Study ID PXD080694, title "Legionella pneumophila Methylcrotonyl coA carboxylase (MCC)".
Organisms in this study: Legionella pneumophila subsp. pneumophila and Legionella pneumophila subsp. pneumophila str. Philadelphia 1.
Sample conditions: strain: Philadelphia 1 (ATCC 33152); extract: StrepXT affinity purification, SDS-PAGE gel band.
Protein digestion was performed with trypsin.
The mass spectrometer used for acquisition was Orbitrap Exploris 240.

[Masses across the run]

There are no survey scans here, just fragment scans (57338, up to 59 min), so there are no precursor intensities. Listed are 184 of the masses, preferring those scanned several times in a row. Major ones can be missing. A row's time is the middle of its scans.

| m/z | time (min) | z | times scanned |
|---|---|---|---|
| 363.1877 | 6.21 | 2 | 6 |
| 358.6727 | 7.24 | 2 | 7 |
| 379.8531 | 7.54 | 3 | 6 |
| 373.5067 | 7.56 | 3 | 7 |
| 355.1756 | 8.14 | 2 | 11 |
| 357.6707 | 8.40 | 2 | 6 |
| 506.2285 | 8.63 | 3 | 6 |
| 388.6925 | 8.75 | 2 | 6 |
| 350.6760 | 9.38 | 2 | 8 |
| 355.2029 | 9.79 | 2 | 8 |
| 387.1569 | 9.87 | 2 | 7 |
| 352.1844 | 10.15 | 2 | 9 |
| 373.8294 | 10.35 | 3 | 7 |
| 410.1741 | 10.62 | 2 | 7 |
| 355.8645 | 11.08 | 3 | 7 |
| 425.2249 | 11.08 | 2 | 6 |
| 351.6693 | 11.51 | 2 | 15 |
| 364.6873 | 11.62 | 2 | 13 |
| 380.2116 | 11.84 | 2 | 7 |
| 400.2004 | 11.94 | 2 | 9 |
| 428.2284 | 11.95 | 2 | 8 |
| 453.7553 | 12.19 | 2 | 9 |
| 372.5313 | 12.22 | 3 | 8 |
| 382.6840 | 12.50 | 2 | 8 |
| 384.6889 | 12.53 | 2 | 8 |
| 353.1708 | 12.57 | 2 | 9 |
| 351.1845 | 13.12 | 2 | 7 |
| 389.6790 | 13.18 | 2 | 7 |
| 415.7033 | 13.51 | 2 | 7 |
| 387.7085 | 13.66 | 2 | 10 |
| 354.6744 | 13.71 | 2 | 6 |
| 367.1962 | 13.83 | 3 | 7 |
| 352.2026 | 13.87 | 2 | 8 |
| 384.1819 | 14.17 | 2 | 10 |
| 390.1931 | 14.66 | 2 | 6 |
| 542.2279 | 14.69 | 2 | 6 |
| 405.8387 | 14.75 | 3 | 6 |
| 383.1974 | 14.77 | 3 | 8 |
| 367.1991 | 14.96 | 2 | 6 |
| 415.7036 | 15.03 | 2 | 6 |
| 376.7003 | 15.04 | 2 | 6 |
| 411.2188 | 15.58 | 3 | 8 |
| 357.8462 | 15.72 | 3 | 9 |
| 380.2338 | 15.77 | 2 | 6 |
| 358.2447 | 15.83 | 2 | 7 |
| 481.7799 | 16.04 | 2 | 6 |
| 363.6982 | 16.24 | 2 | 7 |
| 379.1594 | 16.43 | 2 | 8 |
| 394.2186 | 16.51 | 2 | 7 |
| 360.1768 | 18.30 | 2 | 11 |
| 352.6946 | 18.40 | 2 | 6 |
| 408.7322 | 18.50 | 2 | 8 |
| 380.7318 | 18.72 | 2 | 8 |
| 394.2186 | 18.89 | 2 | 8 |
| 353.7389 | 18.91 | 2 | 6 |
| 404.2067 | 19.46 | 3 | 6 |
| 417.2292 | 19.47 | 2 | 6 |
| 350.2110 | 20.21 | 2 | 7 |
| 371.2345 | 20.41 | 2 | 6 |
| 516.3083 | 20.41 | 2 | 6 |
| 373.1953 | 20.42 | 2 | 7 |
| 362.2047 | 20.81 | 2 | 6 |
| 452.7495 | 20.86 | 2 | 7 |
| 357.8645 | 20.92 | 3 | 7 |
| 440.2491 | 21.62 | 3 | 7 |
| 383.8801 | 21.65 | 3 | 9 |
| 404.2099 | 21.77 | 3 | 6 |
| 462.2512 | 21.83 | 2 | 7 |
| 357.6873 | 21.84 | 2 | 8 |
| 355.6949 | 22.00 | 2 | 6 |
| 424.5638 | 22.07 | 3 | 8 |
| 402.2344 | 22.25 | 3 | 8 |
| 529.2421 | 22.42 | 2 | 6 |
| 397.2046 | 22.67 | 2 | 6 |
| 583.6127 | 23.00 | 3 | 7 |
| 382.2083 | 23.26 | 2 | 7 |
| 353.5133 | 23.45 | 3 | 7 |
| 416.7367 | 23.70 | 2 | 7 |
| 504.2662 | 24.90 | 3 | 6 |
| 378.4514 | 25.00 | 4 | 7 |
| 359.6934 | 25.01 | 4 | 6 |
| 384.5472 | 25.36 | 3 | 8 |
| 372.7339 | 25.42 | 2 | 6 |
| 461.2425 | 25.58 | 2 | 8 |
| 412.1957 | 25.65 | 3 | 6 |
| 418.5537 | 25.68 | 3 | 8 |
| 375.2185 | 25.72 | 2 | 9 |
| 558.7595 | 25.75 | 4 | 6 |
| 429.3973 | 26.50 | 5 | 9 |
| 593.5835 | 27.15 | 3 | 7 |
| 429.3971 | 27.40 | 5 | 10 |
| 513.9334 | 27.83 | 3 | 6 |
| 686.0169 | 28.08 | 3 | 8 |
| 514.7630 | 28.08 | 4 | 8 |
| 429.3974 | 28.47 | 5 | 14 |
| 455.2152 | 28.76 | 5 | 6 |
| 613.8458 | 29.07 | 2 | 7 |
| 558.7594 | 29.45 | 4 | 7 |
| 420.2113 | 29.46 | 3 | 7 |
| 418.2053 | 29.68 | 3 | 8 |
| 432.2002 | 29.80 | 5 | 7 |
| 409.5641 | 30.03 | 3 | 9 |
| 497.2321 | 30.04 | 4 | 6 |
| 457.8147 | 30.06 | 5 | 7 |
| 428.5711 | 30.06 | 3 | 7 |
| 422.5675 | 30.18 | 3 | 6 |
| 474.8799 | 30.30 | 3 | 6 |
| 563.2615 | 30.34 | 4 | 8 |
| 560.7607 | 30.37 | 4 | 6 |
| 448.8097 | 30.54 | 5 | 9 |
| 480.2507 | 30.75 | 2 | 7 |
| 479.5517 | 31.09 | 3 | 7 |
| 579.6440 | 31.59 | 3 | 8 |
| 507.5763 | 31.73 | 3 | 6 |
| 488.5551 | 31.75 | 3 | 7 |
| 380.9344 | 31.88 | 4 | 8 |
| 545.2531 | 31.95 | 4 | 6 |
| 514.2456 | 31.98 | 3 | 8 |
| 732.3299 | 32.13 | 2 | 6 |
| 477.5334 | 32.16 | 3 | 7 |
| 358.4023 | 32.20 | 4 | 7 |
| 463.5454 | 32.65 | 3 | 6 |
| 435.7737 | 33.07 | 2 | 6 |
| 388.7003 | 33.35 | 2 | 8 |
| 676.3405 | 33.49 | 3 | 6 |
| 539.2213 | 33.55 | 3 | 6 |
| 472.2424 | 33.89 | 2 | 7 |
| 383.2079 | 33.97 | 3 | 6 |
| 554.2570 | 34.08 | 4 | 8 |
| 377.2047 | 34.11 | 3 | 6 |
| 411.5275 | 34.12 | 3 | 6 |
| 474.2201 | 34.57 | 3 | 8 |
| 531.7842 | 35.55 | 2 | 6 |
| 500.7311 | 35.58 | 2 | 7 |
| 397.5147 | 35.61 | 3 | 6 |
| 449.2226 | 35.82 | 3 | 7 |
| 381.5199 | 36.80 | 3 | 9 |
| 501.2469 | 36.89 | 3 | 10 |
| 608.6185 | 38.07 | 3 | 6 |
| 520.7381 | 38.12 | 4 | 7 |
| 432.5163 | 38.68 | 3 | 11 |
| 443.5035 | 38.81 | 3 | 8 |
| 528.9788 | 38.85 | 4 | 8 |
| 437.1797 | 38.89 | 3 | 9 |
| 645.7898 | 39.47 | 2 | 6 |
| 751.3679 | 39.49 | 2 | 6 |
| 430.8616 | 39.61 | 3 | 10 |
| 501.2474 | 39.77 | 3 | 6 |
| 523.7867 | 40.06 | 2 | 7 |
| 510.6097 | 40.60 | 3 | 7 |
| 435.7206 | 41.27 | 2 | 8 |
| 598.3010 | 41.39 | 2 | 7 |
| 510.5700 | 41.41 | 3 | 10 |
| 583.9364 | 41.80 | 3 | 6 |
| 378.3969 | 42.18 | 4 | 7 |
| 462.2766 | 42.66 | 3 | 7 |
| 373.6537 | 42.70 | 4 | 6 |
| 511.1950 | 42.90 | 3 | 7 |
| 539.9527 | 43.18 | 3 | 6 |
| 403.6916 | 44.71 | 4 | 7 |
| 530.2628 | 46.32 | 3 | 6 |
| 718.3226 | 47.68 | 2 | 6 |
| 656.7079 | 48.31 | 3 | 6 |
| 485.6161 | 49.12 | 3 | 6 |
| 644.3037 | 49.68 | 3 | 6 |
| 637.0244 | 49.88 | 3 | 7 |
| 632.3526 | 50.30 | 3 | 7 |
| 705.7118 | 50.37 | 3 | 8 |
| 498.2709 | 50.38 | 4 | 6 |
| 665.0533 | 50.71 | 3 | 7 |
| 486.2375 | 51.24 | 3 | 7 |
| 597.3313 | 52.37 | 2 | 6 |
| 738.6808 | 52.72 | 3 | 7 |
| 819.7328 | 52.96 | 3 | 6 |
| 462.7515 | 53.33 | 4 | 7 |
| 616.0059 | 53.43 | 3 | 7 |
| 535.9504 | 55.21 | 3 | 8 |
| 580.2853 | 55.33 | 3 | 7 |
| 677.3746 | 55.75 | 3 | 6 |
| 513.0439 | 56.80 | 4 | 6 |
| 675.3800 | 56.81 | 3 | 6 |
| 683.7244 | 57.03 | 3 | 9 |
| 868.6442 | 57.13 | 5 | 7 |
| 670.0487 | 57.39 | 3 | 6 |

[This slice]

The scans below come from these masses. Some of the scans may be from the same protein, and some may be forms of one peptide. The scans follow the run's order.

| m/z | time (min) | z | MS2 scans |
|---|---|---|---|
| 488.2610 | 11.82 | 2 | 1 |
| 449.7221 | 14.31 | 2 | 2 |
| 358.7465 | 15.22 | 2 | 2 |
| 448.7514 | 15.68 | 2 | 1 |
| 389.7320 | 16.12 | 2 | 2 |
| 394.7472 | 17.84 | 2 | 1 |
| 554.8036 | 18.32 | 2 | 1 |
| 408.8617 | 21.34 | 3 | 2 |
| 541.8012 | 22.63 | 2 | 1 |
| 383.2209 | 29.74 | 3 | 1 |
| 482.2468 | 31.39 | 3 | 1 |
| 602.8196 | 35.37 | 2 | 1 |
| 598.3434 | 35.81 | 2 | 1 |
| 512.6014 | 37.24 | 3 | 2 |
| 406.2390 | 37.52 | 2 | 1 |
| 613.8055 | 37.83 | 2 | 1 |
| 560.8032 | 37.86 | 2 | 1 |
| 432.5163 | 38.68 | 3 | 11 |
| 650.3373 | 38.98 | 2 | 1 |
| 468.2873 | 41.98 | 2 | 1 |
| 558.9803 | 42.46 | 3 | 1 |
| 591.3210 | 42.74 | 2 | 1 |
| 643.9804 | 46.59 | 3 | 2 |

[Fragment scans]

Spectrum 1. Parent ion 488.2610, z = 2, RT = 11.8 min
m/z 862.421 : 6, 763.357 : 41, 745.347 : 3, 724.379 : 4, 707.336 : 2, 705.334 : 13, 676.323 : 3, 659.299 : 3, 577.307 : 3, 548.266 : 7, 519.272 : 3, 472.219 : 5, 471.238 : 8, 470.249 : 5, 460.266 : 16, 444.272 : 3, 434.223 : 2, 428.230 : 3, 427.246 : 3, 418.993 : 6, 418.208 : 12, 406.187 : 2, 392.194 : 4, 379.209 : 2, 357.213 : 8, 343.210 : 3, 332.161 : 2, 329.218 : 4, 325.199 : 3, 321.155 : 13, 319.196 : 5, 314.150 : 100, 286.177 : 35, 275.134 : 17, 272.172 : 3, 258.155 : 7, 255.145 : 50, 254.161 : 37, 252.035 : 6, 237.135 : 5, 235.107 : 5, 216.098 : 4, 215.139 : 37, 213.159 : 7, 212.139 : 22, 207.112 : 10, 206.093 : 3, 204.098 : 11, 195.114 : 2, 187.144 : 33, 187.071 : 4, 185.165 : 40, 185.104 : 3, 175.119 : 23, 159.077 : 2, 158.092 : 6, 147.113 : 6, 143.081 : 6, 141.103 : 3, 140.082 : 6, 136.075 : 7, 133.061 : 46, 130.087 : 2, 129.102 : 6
Plausible peptides:
- LVSQNDTAK [95%]
Source protein: enoyl-CoA hydratase (yfcX, Q5ZV44)
Fragment ions: 147.113 (y1+ +K) | 319.196 (y3+ +TA) | 434.223 (y4+ +D) | 548.266 (y5+ +N) | 676.323 (y6+ +Q) | 763.357 (y7+ +S) | 862.421 (y8+ +V) | 213.159 (b2+ +LV) | 129.102 (y1-H2O+) | 130.087 (y1-NH3+) | 659.299 (y6-NH3+) | 745.347 (y7-H2O+) | 185.165 (a2+)

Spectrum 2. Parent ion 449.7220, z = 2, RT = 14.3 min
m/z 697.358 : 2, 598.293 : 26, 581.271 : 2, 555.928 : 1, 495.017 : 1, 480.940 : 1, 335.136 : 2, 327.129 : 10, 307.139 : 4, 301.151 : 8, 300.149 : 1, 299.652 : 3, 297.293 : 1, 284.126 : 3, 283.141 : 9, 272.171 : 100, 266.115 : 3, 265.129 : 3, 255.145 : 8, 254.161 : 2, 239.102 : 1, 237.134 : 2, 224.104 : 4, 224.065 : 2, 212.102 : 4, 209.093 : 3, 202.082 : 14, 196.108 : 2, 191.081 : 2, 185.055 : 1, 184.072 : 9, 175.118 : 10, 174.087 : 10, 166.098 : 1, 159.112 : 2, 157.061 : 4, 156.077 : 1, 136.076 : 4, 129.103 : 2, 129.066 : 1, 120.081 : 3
Plausible peptides:
- NSVPNDPR [95%]
Source protein: Serine hydroxymethyltransferase (glyA, Q5ZXK6)
Fragment ions: 175.118 (y1+ +R) | 272.171 (y2+ +P) | 598.293 (y5+ +PND) | 299.652 (y5++) | 697.358 (y6+ +V) | 202.082 (b2+ +NS) | 301.151 (b3+ +V) | 254.161 (y2-H2O+) | 255.145 (y2-NH3+) | 581.271 (y5-NH3+) | 184.072 (b2-H2O+) | 185.055 (b2-NH3+) | 283.141 (b3-H2O+) | 284.126 (b3-NH3+) | 174.087 (a2+) | 212.102 (int. PN) | 327.129 (int. PND)

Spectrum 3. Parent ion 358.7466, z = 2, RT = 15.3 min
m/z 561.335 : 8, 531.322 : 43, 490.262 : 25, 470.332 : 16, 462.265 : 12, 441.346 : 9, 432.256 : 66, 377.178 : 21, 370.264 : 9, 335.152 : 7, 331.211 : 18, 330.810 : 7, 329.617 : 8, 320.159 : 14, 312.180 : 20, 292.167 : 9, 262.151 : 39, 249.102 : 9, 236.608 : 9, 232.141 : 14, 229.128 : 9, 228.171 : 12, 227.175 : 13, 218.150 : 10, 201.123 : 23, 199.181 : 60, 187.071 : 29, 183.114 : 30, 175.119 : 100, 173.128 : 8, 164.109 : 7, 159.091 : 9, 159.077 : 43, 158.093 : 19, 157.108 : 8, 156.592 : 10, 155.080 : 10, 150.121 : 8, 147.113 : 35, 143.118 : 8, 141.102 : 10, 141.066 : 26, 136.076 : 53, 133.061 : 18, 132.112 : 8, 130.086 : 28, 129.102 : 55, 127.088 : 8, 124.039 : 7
Plausible peptides: unknown

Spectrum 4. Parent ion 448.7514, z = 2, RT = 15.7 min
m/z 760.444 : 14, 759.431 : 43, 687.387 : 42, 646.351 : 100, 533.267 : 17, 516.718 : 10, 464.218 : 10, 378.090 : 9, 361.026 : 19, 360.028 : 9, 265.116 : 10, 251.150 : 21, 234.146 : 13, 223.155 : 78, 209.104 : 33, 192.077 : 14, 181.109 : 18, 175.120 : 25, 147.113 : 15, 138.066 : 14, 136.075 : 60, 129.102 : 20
Plausible peptides:
- HIIEQTR [98%]
Source protein: Pyruvate kinase (pykA, Q5ZZ75)
Fragment ions: 175.120 (y1+ +R) | 533.267 (y4+ +EQT) | 646.351 (y5+ +I) | 759.431 (y6+ +I) | 251.150 (b2+ +HI) | 223.155 (a2+)

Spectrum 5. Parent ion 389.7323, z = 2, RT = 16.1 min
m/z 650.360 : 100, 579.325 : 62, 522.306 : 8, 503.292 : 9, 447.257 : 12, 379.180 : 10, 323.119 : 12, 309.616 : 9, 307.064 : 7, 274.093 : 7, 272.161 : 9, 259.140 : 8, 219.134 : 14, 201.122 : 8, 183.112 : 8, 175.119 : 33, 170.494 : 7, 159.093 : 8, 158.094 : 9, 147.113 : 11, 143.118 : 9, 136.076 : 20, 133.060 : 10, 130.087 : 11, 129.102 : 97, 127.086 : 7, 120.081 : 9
Plausible peptides:
- KAGIYAR [95%]
Source protein: Resolvase (C3928_03745, A0A2S6F4F2)
Fragment ions: 175.119 (y1+ +R) | 522.306 (y4+ +IYA) | 579.325 (y5+ +G) | 650.360 (y6+ +A) | 158.094 (y1-NH3+) | 183.112 (b2-NH3+) | 136.076 (immonium Y)

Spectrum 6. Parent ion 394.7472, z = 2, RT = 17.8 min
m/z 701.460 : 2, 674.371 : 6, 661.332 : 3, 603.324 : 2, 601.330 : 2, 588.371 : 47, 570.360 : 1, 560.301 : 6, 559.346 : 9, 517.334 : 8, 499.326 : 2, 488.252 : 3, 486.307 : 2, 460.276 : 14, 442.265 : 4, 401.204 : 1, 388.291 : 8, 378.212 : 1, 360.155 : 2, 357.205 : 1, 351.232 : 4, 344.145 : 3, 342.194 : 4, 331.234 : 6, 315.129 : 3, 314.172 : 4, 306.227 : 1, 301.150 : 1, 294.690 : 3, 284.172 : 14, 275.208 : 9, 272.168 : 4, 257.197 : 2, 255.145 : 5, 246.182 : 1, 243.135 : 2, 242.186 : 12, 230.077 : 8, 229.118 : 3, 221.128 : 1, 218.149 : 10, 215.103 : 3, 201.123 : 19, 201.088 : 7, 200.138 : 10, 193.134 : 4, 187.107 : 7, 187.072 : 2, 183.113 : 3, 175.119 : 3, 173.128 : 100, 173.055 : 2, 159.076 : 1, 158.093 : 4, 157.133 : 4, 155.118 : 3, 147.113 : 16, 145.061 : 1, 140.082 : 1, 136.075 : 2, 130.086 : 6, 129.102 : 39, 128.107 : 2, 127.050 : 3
Plausible peptides:
- SIAEKLK [90%]
Source protein: Serine protein kinase (prkA, Q5ZRS0)
Fragment ions: 147.113 (y1+ +K) | 388.291 (y3+ +KL) | 517.334 (y4+ +E) | 588.371 (y5+ +A) | 294.690 (y5++) | 701.460 (y6+ +I) | 351.232 (y6++) | 201.123 (b2+ +SI) | 401.204 (b4+ +AE) | 129.102 (y1-H2O+) | 130.086 (y1-NH3+) | 242.186 (y2-H2O+) | 499.326 (y4-H2O+) | 570.360 (y5-H2O+) | 183.113 (b2-H2O+) | 173.128 (a2+) | 201.088 (int. AE) | 314.172 (int. IAE) | 442.265 (int. IAEK)

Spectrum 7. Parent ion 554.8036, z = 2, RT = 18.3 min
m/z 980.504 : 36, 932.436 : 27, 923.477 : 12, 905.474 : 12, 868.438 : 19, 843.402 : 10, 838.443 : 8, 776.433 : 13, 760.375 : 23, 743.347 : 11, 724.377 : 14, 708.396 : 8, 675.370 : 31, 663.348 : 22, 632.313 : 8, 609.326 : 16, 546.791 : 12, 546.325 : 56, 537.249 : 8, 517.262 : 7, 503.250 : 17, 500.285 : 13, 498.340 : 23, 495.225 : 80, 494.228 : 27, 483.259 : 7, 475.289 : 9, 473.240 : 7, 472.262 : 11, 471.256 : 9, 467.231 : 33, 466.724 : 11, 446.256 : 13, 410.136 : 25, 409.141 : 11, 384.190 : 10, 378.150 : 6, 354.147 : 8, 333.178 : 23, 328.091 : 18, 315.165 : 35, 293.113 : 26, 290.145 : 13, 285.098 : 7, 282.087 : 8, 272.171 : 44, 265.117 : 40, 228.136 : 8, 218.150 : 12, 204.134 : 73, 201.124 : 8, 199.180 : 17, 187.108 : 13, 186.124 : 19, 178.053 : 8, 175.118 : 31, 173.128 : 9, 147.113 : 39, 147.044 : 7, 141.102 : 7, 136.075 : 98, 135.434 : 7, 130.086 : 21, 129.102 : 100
Plausible peptides:
- KGSQVYLEGK [99%]
Source protein: Single-stranded DNA-binding protein (lpg0977, Q5ZWV8)
Fragment ions: 147.113 (y1+ +K) | 204.134 (y2+ +G) | 333.178 (y3+ +E) | 446.256 (y4+ +L) | 609.326 (y5+ +Y) | 708.396 (y6+ +V) | 923.477 (y8+ +SQ) | 980.504 (y9+ +G) | 186.124 (b2+ +KG) | 500.285 (b5+ +SQV) | 663.348 (b6+ +Y) | 776.433 (b7+ +L) | 905.474 (b8+ +E) | 129.102 (y1-H2O+) | 130.086 (y1-NH3+) | 187.108 (y2-NH3+) | 315.165 (y3-H2O+) | 384.190 (b4-NH3+) | 483.259 (b5-NH3+) | 473.240 (b9-NH3++) | 136.075 (immonium Y)

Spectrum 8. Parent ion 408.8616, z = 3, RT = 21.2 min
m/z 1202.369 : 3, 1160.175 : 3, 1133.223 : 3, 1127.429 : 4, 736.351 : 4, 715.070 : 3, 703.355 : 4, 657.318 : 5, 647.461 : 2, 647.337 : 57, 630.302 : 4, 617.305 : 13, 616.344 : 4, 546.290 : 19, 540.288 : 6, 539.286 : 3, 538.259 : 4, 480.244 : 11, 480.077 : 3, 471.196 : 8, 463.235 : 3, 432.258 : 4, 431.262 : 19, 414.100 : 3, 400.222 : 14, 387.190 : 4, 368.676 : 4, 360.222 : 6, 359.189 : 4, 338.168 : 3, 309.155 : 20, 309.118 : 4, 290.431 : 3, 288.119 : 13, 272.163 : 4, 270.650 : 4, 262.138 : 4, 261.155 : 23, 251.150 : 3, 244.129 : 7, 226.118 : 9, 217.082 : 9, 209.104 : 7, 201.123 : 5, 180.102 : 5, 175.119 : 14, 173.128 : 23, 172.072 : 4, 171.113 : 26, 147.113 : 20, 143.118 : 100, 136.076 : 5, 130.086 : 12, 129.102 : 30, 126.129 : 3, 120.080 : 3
Plausible peptides: no reliable match

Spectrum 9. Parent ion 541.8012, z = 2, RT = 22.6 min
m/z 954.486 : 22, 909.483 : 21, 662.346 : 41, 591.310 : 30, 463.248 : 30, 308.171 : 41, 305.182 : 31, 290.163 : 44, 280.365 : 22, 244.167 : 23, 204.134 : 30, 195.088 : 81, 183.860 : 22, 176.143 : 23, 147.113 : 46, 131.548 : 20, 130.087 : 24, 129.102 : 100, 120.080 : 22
Plausible peptides:
- HGLIAGATGTGK [99%]
Source protein: Helicase HerA-like C-terminal domain-containing protein (lpg0269, Q5ZYU2)
Fragment ions: 147.113 (y1+ +K) | 204.134 (y2+ +G) | 305.182 (y3+ +T) | 463.248 (y5+ +TG) | 591.310 (y7+ +GA) | 662.346 (y8+ +A) | 195.088 (b2+ +HG) | 308.171 (b3+ +L) | 129.102 (y1-H2O+) | 130.087 (y1-NH3+) | 290.163 (b3-H2O+)

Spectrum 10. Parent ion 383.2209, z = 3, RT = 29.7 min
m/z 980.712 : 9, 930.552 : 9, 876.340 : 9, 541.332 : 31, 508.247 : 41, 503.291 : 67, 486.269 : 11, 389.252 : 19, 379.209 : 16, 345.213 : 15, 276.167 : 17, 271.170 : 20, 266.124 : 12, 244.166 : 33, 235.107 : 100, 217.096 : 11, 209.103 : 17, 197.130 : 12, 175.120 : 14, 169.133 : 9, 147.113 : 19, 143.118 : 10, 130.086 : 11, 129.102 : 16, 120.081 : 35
Plausible peptides:
- AHGIEVPVTPK [99%]
Source protein: Argininosuccinate synthase (argG, Q5ZY78)
Fragment ions: 147.113 (y1+ +K) | 244.166 (y2+ +P) | 345.213 (y3+ +T) | 541.332 (y5+ +PV) | 271.170 (y5++) | 209.103 (b2+ +AH) | 266.124 (b3+ +G) | 379.209 (b4+ +I) | 508.247 (b5+ +E) | 129.102 (y1-H2O+) | 130.086 (y1-NH3+)

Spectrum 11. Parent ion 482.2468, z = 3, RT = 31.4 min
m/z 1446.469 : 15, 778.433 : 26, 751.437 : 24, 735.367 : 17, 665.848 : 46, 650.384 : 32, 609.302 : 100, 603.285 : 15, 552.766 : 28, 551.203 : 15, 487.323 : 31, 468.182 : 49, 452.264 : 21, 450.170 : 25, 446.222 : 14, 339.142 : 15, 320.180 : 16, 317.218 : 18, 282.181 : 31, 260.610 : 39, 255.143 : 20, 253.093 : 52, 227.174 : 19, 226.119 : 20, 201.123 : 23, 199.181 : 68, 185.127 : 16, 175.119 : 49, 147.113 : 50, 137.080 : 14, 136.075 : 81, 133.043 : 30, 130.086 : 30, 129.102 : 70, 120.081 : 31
Plausible peptides:
- DHSQPQTYGIGIK as its M+1 isotope [99%]
Source protein: Electron transfer flavoprotein-ubiquinone oxidoreductase (lpg1276, Q5ZW12)
Fragment ions: 147.113 (y1+ +K) | 317.218 (y3+ +GI) | 487.323 (y5+ +GI) | 650.384 (y6+ +Y) | 751.437 (y7+ +T) | 253.093 (b2+ +DH) | 468.182 (b4+ +SQ) | 129.102 (y1-H2O+) | 130.086 (y1-NH3+) | 450.170 (b4-H2O+) | 136.075 (immonium Y) | 137.080 (immonium Y M+1)

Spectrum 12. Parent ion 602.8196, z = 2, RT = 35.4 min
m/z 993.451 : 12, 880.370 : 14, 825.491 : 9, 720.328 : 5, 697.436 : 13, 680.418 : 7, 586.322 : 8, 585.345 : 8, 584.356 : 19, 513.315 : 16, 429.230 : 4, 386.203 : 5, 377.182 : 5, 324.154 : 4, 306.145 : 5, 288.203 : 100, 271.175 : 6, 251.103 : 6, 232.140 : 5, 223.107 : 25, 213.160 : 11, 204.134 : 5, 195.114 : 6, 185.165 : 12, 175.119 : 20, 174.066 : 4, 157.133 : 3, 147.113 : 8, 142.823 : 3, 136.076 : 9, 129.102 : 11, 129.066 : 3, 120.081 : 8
Plausible peptides:
- SYEQIAPAIGR [99%]
Source protein: enoyl-CoA hydratase (yfcX, Q5ZV44)
Fragment ions: 175.119 (y1+ +R) | 232.140 (y2+ +G) | 513.315 (y5+ +PAI) | 584.356 (y6+ +A) | 697.436 (y7+ +I) | 825.491 (y8+ +Q) | 251.103 (b2+ +SY) | 223.107 (a2+) | 136.076 (immonium Y)

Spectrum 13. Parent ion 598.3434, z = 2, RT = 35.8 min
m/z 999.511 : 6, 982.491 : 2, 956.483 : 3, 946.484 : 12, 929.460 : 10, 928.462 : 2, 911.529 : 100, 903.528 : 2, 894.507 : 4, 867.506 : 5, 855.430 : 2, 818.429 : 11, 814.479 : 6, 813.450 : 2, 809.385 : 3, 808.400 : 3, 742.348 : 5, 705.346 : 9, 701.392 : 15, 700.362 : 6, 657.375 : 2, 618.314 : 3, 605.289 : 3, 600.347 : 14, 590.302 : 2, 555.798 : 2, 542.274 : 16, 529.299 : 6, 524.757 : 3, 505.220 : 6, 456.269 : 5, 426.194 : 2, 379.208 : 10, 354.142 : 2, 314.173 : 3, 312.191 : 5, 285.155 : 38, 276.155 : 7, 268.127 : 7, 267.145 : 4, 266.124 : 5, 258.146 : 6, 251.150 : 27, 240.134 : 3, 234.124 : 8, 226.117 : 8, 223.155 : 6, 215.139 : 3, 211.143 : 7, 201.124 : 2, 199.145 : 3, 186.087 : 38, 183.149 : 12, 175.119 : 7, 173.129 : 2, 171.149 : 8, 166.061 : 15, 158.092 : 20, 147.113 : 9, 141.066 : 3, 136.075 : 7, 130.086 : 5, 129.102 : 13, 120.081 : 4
Plausible peptides:
- NAVPITPTLNR [95%]
Source protein: Alpha-S2-casein (CSN1S2, P02663, Bos taurus), a common contaminant
Fragment ions: 175.119 (y1+ +R) | 600.347 (y5+) | 701.392 (y6+ +T) | 814.479 (y7+ +I) | 911.529 (y8+ +P) | 456.269 (y8++) | 186.087 (b2+ +NA) | 285.155 (b3+ +V) | 894.507 (y8-NH3+) | 267.145 (b3-H2O+) | 268.127 (b3-NH3+) | 158.092 (a2+) | 183.149 (int. PI-CO) | 211.143 (int. PI) | 215.139 (int. IT) | 312.191 (int. PIT)
Likely interfering peptide: IHQISLGGDEK, charge 2, m/z 598.82; its peaks: 147.113 (y1+) | 251.150 (b2+) | 276.155 (y2+) | 379.208 (b3+) | 705.346 (y7+) | 818.429 (y8+) | 946.484 (y9+)

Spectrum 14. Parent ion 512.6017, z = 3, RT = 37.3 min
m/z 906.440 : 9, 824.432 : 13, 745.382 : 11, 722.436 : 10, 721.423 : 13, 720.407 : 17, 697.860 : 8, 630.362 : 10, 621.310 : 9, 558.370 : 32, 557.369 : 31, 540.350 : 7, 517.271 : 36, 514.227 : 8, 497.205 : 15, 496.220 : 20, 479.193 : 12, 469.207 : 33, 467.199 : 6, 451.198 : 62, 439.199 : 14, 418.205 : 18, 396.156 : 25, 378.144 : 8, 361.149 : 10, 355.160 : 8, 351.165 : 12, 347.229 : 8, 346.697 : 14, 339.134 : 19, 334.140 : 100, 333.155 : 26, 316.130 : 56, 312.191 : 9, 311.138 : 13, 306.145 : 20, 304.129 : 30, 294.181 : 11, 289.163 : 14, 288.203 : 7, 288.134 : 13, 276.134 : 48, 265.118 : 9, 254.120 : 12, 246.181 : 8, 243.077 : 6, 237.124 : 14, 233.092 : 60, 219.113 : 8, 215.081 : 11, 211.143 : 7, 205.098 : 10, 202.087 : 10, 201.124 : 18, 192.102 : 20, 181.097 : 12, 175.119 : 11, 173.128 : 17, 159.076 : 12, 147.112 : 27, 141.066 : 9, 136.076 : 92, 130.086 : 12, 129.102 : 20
Plausible peptides:
- AGQHGIGVADIVENR [90%]
Source protein: Argininosuccinate synthase (argG, Q5ZY78)
Fragment ions: 175.119 (y1+ +R) | 289.163 (y2+ +N) | 418.205 (y3+ +E) | 517.271 (y4+ +V) | 630.362 (y5+ +I) | 745.382 (y6+ +D) | 451.198 (b5+) | 621.310 (b7+ +IG) | 906.440 (b10+ +VAD)

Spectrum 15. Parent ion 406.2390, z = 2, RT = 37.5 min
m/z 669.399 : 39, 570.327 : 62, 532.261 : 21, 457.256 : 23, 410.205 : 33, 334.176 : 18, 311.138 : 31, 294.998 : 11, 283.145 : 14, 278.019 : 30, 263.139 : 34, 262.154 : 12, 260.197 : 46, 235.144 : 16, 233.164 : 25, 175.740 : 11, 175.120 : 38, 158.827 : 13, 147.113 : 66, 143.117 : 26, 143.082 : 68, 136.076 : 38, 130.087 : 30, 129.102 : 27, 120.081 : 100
Plausible peptides:
- AAVYFIK [95%]
Source protein: enoyl-CoA hydratase (yfcX, Q5ZV44)
Fragment ions: 147.113 (y1+ +K) | 260.197 (y2+ +I) | 570.327 (y4+ +YF) | 669.399 (y5+ +V) | 143.082 (b2+ +AA) | 129.102 (y1-H2O+) | 130.087 (y1-NH3+) | 235.144 (int. VY-CO) | 263.139 (int. VY) | 283.145 (int. YF-CO) | 311.138 (int. YF) | 334.176 (int. AVY) | 410.205 (int. VYF) | 120.081 (immonium F) | 136.076 (immonium Y)

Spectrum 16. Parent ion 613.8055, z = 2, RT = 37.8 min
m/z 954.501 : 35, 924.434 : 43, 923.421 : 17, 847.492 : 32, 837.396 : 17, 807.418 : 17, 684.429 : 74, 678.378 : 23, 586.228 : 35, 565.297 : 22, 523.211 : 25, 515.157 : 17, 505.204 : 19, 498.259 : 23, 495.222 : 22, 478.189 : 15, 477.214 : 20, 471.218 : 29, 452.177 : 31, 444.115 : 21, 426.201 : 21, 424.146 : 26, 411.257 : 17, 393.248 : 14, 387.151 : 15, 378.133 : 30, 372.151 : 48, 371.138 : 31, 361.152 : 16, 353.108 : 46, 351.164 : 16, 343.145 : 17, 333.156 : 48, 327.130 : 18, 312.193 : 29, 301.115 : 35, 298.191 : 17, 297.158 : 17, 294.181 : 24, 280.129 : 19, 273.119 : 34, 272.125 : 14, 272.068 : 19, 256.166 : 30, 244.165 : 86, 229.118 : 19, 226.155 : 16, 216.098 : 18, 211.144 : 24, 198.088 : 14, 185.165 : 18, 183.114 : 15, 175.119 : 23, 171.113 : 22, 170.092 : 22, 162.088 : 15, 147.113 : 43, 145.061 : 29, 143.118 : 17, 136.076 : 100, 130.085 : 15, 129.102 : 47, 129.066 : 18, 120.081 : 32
Plausible peptides:
- SGQFELSAYPK [99%]
Source protein: Electron transfer flavoprotein-ubiquinone oxidoreductase (lpg1276, Q5ZW12)
Fragment ions: 147.113 (y1+ +K) | 244.165 (y2+ +P) | 565.297 (y5+ +SAY) | 678.378 (y6+ +L) | 807.418 (y7+ +E) | 954.501 (y8+ +F) | 145.061 (b2+ +SG) | 273.119 (b3+ +Q) | 129.102 (y1-H2O+) | 130.085 (y1-NH3+) | 226.155 (y2-H2O+) | 333.156 (int. GQF) | 120.081 (immonium F) | 136.076 (immonium Y)

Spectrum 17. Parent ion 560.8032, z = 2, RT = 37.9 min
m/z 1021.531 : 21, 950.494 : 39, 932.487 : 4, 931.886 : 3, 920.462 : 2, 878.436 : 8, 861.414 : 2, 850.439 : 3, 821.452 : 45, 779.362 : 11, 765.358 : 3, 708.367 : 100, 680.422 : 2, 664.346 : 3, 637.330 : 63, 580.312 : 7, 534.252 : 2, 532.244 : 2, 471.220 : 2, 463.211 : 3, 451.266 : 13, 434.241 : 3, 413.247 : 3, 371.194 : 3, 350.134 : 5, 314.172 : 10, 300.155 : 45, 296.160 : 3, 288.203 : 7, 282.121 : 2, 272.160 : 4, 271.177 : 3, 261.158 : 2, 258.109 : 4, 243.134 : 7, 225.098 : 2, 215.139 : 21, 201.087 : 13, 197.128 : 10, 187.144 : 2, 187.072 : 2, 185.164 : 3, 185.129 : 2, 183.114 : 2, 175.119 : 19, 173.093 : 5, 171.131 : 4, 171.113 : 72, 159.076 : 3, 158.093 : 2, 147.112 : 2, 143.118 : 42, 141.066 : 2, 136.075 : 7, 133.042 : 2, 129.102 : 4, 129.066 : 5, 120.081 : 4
Plausible peptides:
- LGEIAGEYIR [99%]
Source protein: Single-stranded DNA-binding protein (ssb, Q5ZYL6)
Fragment ions: 175.119 (y1+ +R) | 288.203 (y2+ +I) | 451.266 (y3+ +Y) | 580.312 (y4+ +E) | 637.330 (y5+ +G) | 708.367 (y6+ +A) | 821.452 (y7+ +I) | 950.494 (y8+ +E) | 171.113 (b2+ +LG) | 300.155 (b3+ +E) | 158.093 (y1-NH3+) | 271.177 (y2-NH3+) | 434.241 (y3-NH3+) | 932.487 (y8-H2O+) | 143.118 (a2+) | 272.160 (a3+) | 129.066 (int. AG) | 159.076 (int. GE-CO) | 185.129 (int. IA) | 187.072 (int. GE) | 215.139 (int. EI-CO) | 243.134 (int. EI) | 258.109 (int. AGE) | 296.160 (int. EIA-H2O) | 314.172 (int. EIA) | 350.134 (int. GEY) | 371.194 (int. GEIA) | 136.075 (immonium Y)

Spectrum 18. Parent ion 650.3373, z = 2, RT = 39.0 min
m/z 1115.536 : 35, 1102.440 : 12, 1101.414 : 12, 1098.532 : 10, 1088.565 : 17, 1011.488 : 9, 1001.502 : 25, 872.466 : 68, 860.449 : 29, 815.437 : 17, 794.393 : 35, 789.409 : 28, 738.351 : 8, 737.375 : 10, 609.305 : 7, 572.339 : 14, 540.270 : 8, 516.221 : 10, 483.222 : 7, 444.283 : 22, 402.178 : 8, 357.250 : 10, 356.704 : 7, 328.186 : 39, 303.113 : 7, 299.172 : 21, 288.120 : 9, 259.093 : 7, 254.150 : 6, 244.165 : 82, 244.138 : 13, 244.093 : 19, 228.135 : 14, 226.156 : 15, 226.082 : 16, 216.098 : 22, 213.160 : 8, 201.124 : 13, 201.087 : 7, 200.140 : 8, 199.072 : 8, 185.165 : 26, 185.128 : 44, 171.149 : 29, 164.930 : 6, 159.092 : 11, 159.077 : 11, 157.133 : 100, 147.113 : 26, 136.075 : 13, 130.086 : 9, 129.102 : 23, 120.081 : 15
Plausible peptides:
- ALNEGGWQSLPK [99%]
Source protein: Electron transfer flavoprotein-ubiquinone oxidoreductase (lpg1276, Q5ZW12)
Fragment ions: 147.113 (y1+ +K) | 244.165 (y2+ +P) | 357.250 (y3+ +L) | 444.283 (y4+ +S) | 572.339 (y5+ +Q) | 815.437 (y7+ +GW) | 872.466 (y8+ +G) | 1001.502 (y9+ +E) | 1115.536 (y10+ +N) | 185.128 (b2+ +AL) | 299.172 (b3+ +N) | 129.102 (y1-H2O+) | 130.086 (y1-NH3+) | 226.156 (y2-H2O+) | 1098.532 (y10-NH3+) | 157.133 (a2+) | 200.140 (int. LN-CO) | 201.124 (int. SL) | 216.098 (int. QS) | 226.082 (int. NE-H2O) | 228.135 (int. LN) | 244.093 (int. NE) | 402.178 (int. WQS) | 159.092 (immonium W)

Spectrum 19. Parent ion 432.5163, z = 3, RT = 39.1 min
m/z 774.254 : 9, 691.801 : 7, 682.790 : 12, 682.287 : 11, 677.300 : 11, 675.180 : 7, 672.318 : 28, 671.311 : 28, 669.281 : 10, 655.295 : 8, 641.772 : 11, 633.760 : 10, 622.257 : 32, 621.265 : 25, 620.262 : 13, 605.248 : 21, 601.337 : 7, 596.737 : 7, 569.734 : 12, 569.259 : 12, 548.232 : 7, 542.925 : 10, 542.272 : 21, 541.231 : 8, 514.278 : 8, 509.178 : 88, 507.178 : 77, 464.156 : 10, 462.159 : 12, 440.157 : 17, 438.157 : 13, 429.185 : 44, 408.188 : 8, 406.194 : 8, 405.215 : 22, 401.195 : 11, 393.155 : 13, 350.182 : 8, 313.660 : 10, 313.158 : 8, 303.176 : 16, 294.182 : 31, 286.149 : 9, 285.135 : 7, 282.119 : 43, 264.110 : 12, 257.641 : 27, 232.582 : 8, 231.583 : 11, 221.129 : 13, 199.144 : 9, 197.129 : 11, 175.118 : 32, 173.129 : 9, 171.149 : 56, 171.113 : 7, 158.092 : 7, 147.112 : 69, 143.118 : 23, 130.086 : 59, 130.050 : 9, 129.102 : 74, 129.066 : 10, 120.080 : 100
Plausible peptides: no reliable match

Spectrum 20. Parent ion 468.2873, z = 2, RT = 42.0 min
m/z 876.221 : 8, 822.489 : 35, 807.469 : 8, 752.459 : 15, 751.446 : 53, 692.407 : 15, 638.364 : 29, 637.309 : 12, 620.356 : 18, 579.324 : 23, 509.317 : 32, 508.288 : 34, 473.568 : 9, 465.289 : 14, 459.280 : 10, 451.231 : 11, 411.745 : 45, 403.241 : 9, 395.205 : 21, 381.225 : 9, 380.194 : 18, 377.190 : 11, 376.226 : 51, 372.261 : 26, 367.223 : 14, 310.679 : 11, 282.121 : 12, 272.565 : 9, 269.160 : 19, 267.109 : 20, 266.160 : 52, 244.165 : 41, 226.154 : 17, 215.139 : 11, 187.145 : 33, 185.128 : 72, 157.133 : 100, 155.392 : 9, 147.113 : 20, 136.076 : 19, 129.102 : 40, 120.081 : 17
Plausible peptides:
- LALQ(+0.98)HKPK [99%]
Source protein: Serine hydroxymethyltransferase (glyA, Q5ZXK6)
Fragment ions: 147.113 (y1+ +K) | 244.165 (y2+ +P) | 372.261 (y3+ +K) | 509.317 (y4+ +H) | 638.364 (y5+ +Q(+0.98)) | 751.446 (y6+ +L) | 376.226 (y6++) | 822.489 (y7+ +A) | 411.745 (y7++) | 185.128 (b2+ +LA) | 692.407 (b6+) | 129.102 (y1-H2O+) | 226.154 (y2-H2O+) | 157.133 (a2+) | 459.280 (prec-H2O++) | 266.160 (int. HK) | 267.109 (int. Q(+0.98)H) | 380.194 (int. LQ(+0.98)H) | 395.205 (int. Q(+0.98)HK) | 451.231 (int. ALQ(+0.98)H) | 508.288 (int. LQ(+0.98)HK)

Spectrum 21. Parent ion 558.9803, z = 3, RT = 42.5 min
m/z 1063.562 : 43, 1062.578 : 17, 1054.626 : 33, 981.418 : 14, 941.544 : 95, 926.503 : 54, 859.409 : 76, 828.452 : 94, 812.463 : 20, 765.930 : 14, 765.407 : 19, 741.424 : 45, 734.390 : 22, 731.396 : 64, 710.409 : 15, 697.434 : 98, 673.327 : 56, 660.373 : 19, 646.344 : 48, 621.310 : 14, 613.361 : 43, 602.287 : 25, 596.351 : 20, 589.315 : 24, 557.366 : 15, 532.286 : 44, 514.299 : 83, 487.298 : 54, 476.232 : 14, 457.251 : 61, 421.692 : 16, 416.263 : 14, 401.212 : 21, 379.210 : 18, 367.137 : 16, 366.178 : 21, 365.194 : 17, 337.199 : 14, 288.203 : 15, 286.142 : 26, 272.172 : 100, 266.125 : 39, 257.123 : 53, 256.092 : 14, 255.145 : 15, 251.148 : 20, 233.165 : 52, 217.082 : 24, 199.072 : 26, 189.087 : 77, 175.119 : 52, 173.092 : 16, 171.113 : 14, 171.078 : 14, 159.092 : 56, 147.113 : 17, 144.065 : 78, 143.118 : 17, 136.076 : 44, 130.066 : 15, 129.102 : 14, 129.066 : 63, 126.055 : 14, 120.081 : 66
Plausible peptides:
- GAQVGAHILSGAVLEPR [99%]
Source protein: Electron transfer flavoprotein-ubiquinone oxidoreductase (lpg1276, Q5ZW12)
Fragment ions: 175.119 (y1+ +R) | 272.172 (y2+ +P) | 401.212 (y3+ +E) | 514.299 (y4+ +L) | 613.361 (y5+ +V) | 741.424 (y7+ +GA) | 828.452 (y8+ +S) | 941.544 (y9+ +L) | 1054.626 (y10+ +I) | 596.351 (y11++ +H) | 660.373 (y13++ +GA) | 129.066 (b2+ +GA) | 257.123 (b3+ +Q) | 621.310 (b7+) | 734.390 (b8+ +I) | 1062.578 (b12+) | 255.145 (y2-NH3+) | 266.125 (int. GAH) | 365.194 (int. VGAH) | 379.210 (int. GAHI)
Likely interfering peptide: DTGIDLHNDPLALQR, charge 3, m/z 559.96; its peaks: 217.082 (b2+) | 416.263 (y3+) | 487.298 (y4+) | 697.434 (y6+) | 812.463 (y7+) | 926.503 (y8+) | 1063.562 (y9+)

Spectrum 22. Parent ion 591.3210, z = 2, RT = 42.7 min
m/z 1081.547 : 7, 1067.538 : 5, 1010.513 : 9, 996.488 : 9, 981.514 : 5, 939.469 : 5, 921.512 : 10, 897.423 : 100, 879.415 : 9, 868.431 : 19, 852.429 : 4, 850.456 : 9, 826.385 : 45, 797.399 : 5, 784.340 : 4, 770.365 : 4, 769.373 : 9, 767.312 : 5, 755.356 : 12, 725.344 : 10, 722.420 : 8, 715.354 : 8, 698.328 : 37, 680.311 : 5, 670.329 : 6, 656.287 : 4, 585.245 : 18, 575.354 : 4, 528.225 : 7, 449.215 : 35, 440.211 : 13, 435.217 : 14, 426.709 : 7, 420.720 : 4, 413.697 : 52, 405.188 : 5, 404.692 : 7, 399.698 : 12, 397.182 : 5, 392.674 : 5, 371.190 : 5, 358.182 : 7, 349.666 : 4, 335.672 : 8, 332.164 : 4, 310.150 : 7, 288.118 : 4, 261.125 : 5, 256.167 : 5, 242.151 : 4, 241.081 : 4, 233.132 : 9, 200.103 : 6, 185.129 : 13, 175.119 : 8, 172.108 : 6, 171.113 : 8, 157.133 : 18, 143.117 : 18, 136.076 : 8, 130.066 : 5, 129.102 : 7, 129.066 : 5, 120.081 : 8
Plausible peptides:
- M(+15.99)LAQFSVLTR [60%]
- another sequence or form [40%]
Source protein: Serine protein kinase (prkA, Q5ZRS0), if the peptide is right
Fragment ions: 175.119 (y1+ +R) | 575.354 (y5+) | 722.420 (y6+ +F) | 921.512 (y8+ +AQ) | 261.125 (b2+ +M(+15.99)L) | 332.164 (b3+ +A) | 233.132 (a2+) | 120.081 (immonium F)

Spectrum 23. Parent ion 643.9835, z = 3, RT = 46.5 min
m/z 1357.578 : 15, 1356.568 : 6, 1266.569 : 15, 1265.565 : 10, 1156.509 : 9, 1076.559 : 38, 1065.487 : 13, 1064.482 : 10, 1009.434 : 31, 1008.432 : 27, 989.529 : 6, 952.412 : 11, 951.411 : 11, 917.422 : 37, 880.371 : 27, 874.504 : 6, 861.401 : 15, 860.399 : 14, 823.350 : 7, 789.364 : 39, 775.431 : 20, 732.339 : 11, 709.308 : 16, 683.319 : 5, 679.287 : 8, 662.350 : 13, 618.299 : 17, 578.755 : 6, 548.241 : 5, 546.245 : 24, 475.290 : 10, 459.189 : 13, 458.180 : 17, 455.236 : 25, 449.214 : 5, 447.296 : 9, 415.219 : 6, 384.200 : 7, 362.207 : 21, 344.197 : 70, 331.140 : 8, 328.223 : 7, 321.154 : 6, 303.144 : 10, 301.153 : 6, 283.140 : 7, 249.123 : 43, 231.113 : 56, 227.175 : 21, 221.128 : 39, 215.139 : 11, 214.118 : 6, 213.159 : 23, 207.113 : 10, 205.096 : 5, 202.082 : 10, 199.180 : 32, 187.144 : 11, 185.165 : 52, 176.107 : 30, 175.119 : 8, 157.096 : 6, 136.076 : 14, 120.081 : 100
Plausible peptides:
- FTIIVGGSVGAGNYAMC(+57.02)GR [40%]
- another sequence or form [60%]
Fragment ions: 175.119 (y1+ +R) | 1356.568 (y14+) | 249.123 (b2+ +FT) | 362.207 (b3+ +I) | 475.290 (b4+ +I) | 775.431 (b8+) | 874.504 (b9+ +V) | 231.113 (b2-H2O+) | 344.197 (b3-H2O+) | 221.128 (a2+) | 447.296 (a4+) | 202.082 (int. GGS) | 214.118 (int. VGG) | 301.153 (int. VGGS) | 328.223 (int. TII) | 120.081 (immonium F) | 136.076 (immonium Y)

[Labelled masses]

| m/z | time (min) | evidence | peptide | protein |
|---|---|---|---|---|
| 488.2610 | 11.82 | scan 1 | LVSQNDTAK | yfcX |
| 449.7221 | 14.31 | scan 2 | NSVPNDPR | glyA |
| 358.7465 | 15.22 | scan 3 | not assigned | - |
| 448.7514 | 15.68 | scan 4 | HIIEQTR | pykA |
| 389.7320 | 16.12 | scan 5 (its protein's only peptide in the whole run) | KAGIYAR | Resolvase (A0A2S6F4F2) (rests on one peptide) |
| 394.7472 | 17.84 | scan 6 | SIAEKLK | prkA |
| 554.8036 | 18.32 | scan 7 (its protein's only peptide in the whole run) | KGSQVYLEGK | Single-stranded DNA-binding protein (Q5ZWV8) (rests on one peptide) |
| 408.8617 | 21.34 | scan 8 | not assigned | - |
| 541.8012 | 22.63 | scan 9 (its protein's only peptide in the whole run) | HGLIAGATGTGK | Helicase HerA-like C-terminal domain-containing protein (Q5ZYU2) (rests on one peptide) |
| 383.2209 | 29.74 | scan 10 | AHGIEVPVTPK | argG |
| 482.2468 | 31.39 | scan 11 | DHSQPQTYGIGIK as its M+1 isotope | Electron transfer flavoprotein-ubiquinone oxidoreductase (Q5ZW12) |
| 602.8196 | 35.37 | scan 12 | SYEQIAPAIGR | yfcX |
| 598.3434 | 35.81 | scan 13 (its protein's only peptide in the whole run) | NAVPITPTLNR | CSN1S2 of Bos taurus, a contaminant (rests on one peptide) |
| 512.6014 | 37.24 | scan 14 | AGQHGIGVADIVENR | argG |
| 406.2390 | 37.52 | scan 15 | AAVYFIK | yfcX |
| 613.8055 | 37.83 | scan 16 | SGQFELSAYPK | Electron transfer flavoprotein-ubiquinone oxidoreductase (Q5ZW12) |
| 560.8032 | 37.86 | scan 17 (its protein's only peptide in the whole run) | LGEIAGEYIR | ssb (rests on one peptide) |
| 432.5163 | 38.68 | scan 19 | not assigned | - |
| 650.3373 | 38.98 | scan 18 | ALNEGGWQSLPK | Electron transfer flavoprotein-ubiquinone oxidoreductase (Q5ZW12) |
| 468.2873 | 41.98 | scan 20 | LALQ(+0.98)HKPK | glyA |
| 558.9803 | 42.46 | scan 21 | GAQVGAHILSGAVLEPR | Electron transfer flavoprotein-ubiquinone oxidoreductase (Q5ZW12) |
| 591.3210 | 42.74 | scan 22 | M(+15.99)LAQFSVLTR (uncertain) | prkA, if the peptide is right |
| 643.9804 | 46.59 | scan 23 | FTIIVGGSVGAGNYAMC(+57.02)GR (only a guess) | - |

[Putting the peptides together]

- Scans 1, 12 and 15: 3 peptides of enoyl-CoA hydratase (yfcX, Q5ZV44). These scans cover residues 198-204, 276-284 and 339-349 of its 672 residues.
- Scans 2 and 20: 2 peptides of Serine hydroxymethyltransferase (glyA, Q5ZXK6). These scans cover residues 162-169 and 347-354 of its 417 residues.
- Scans 10 and 14: 2 peptides of Argininosuccinate synthase (argG, Q5ZY78). These scans cover residues 164-174 and 251-265 of its 405 residues.
- Scans 11, 16, 18 and 21: 4 peptides of Electron transfer flavoprotein-ubiquinone oxidoreductase (lpg1276, Q5ZW12). These scans cover residues 45-61, 200-212, 299-310 and 357-367 of its 543 residues.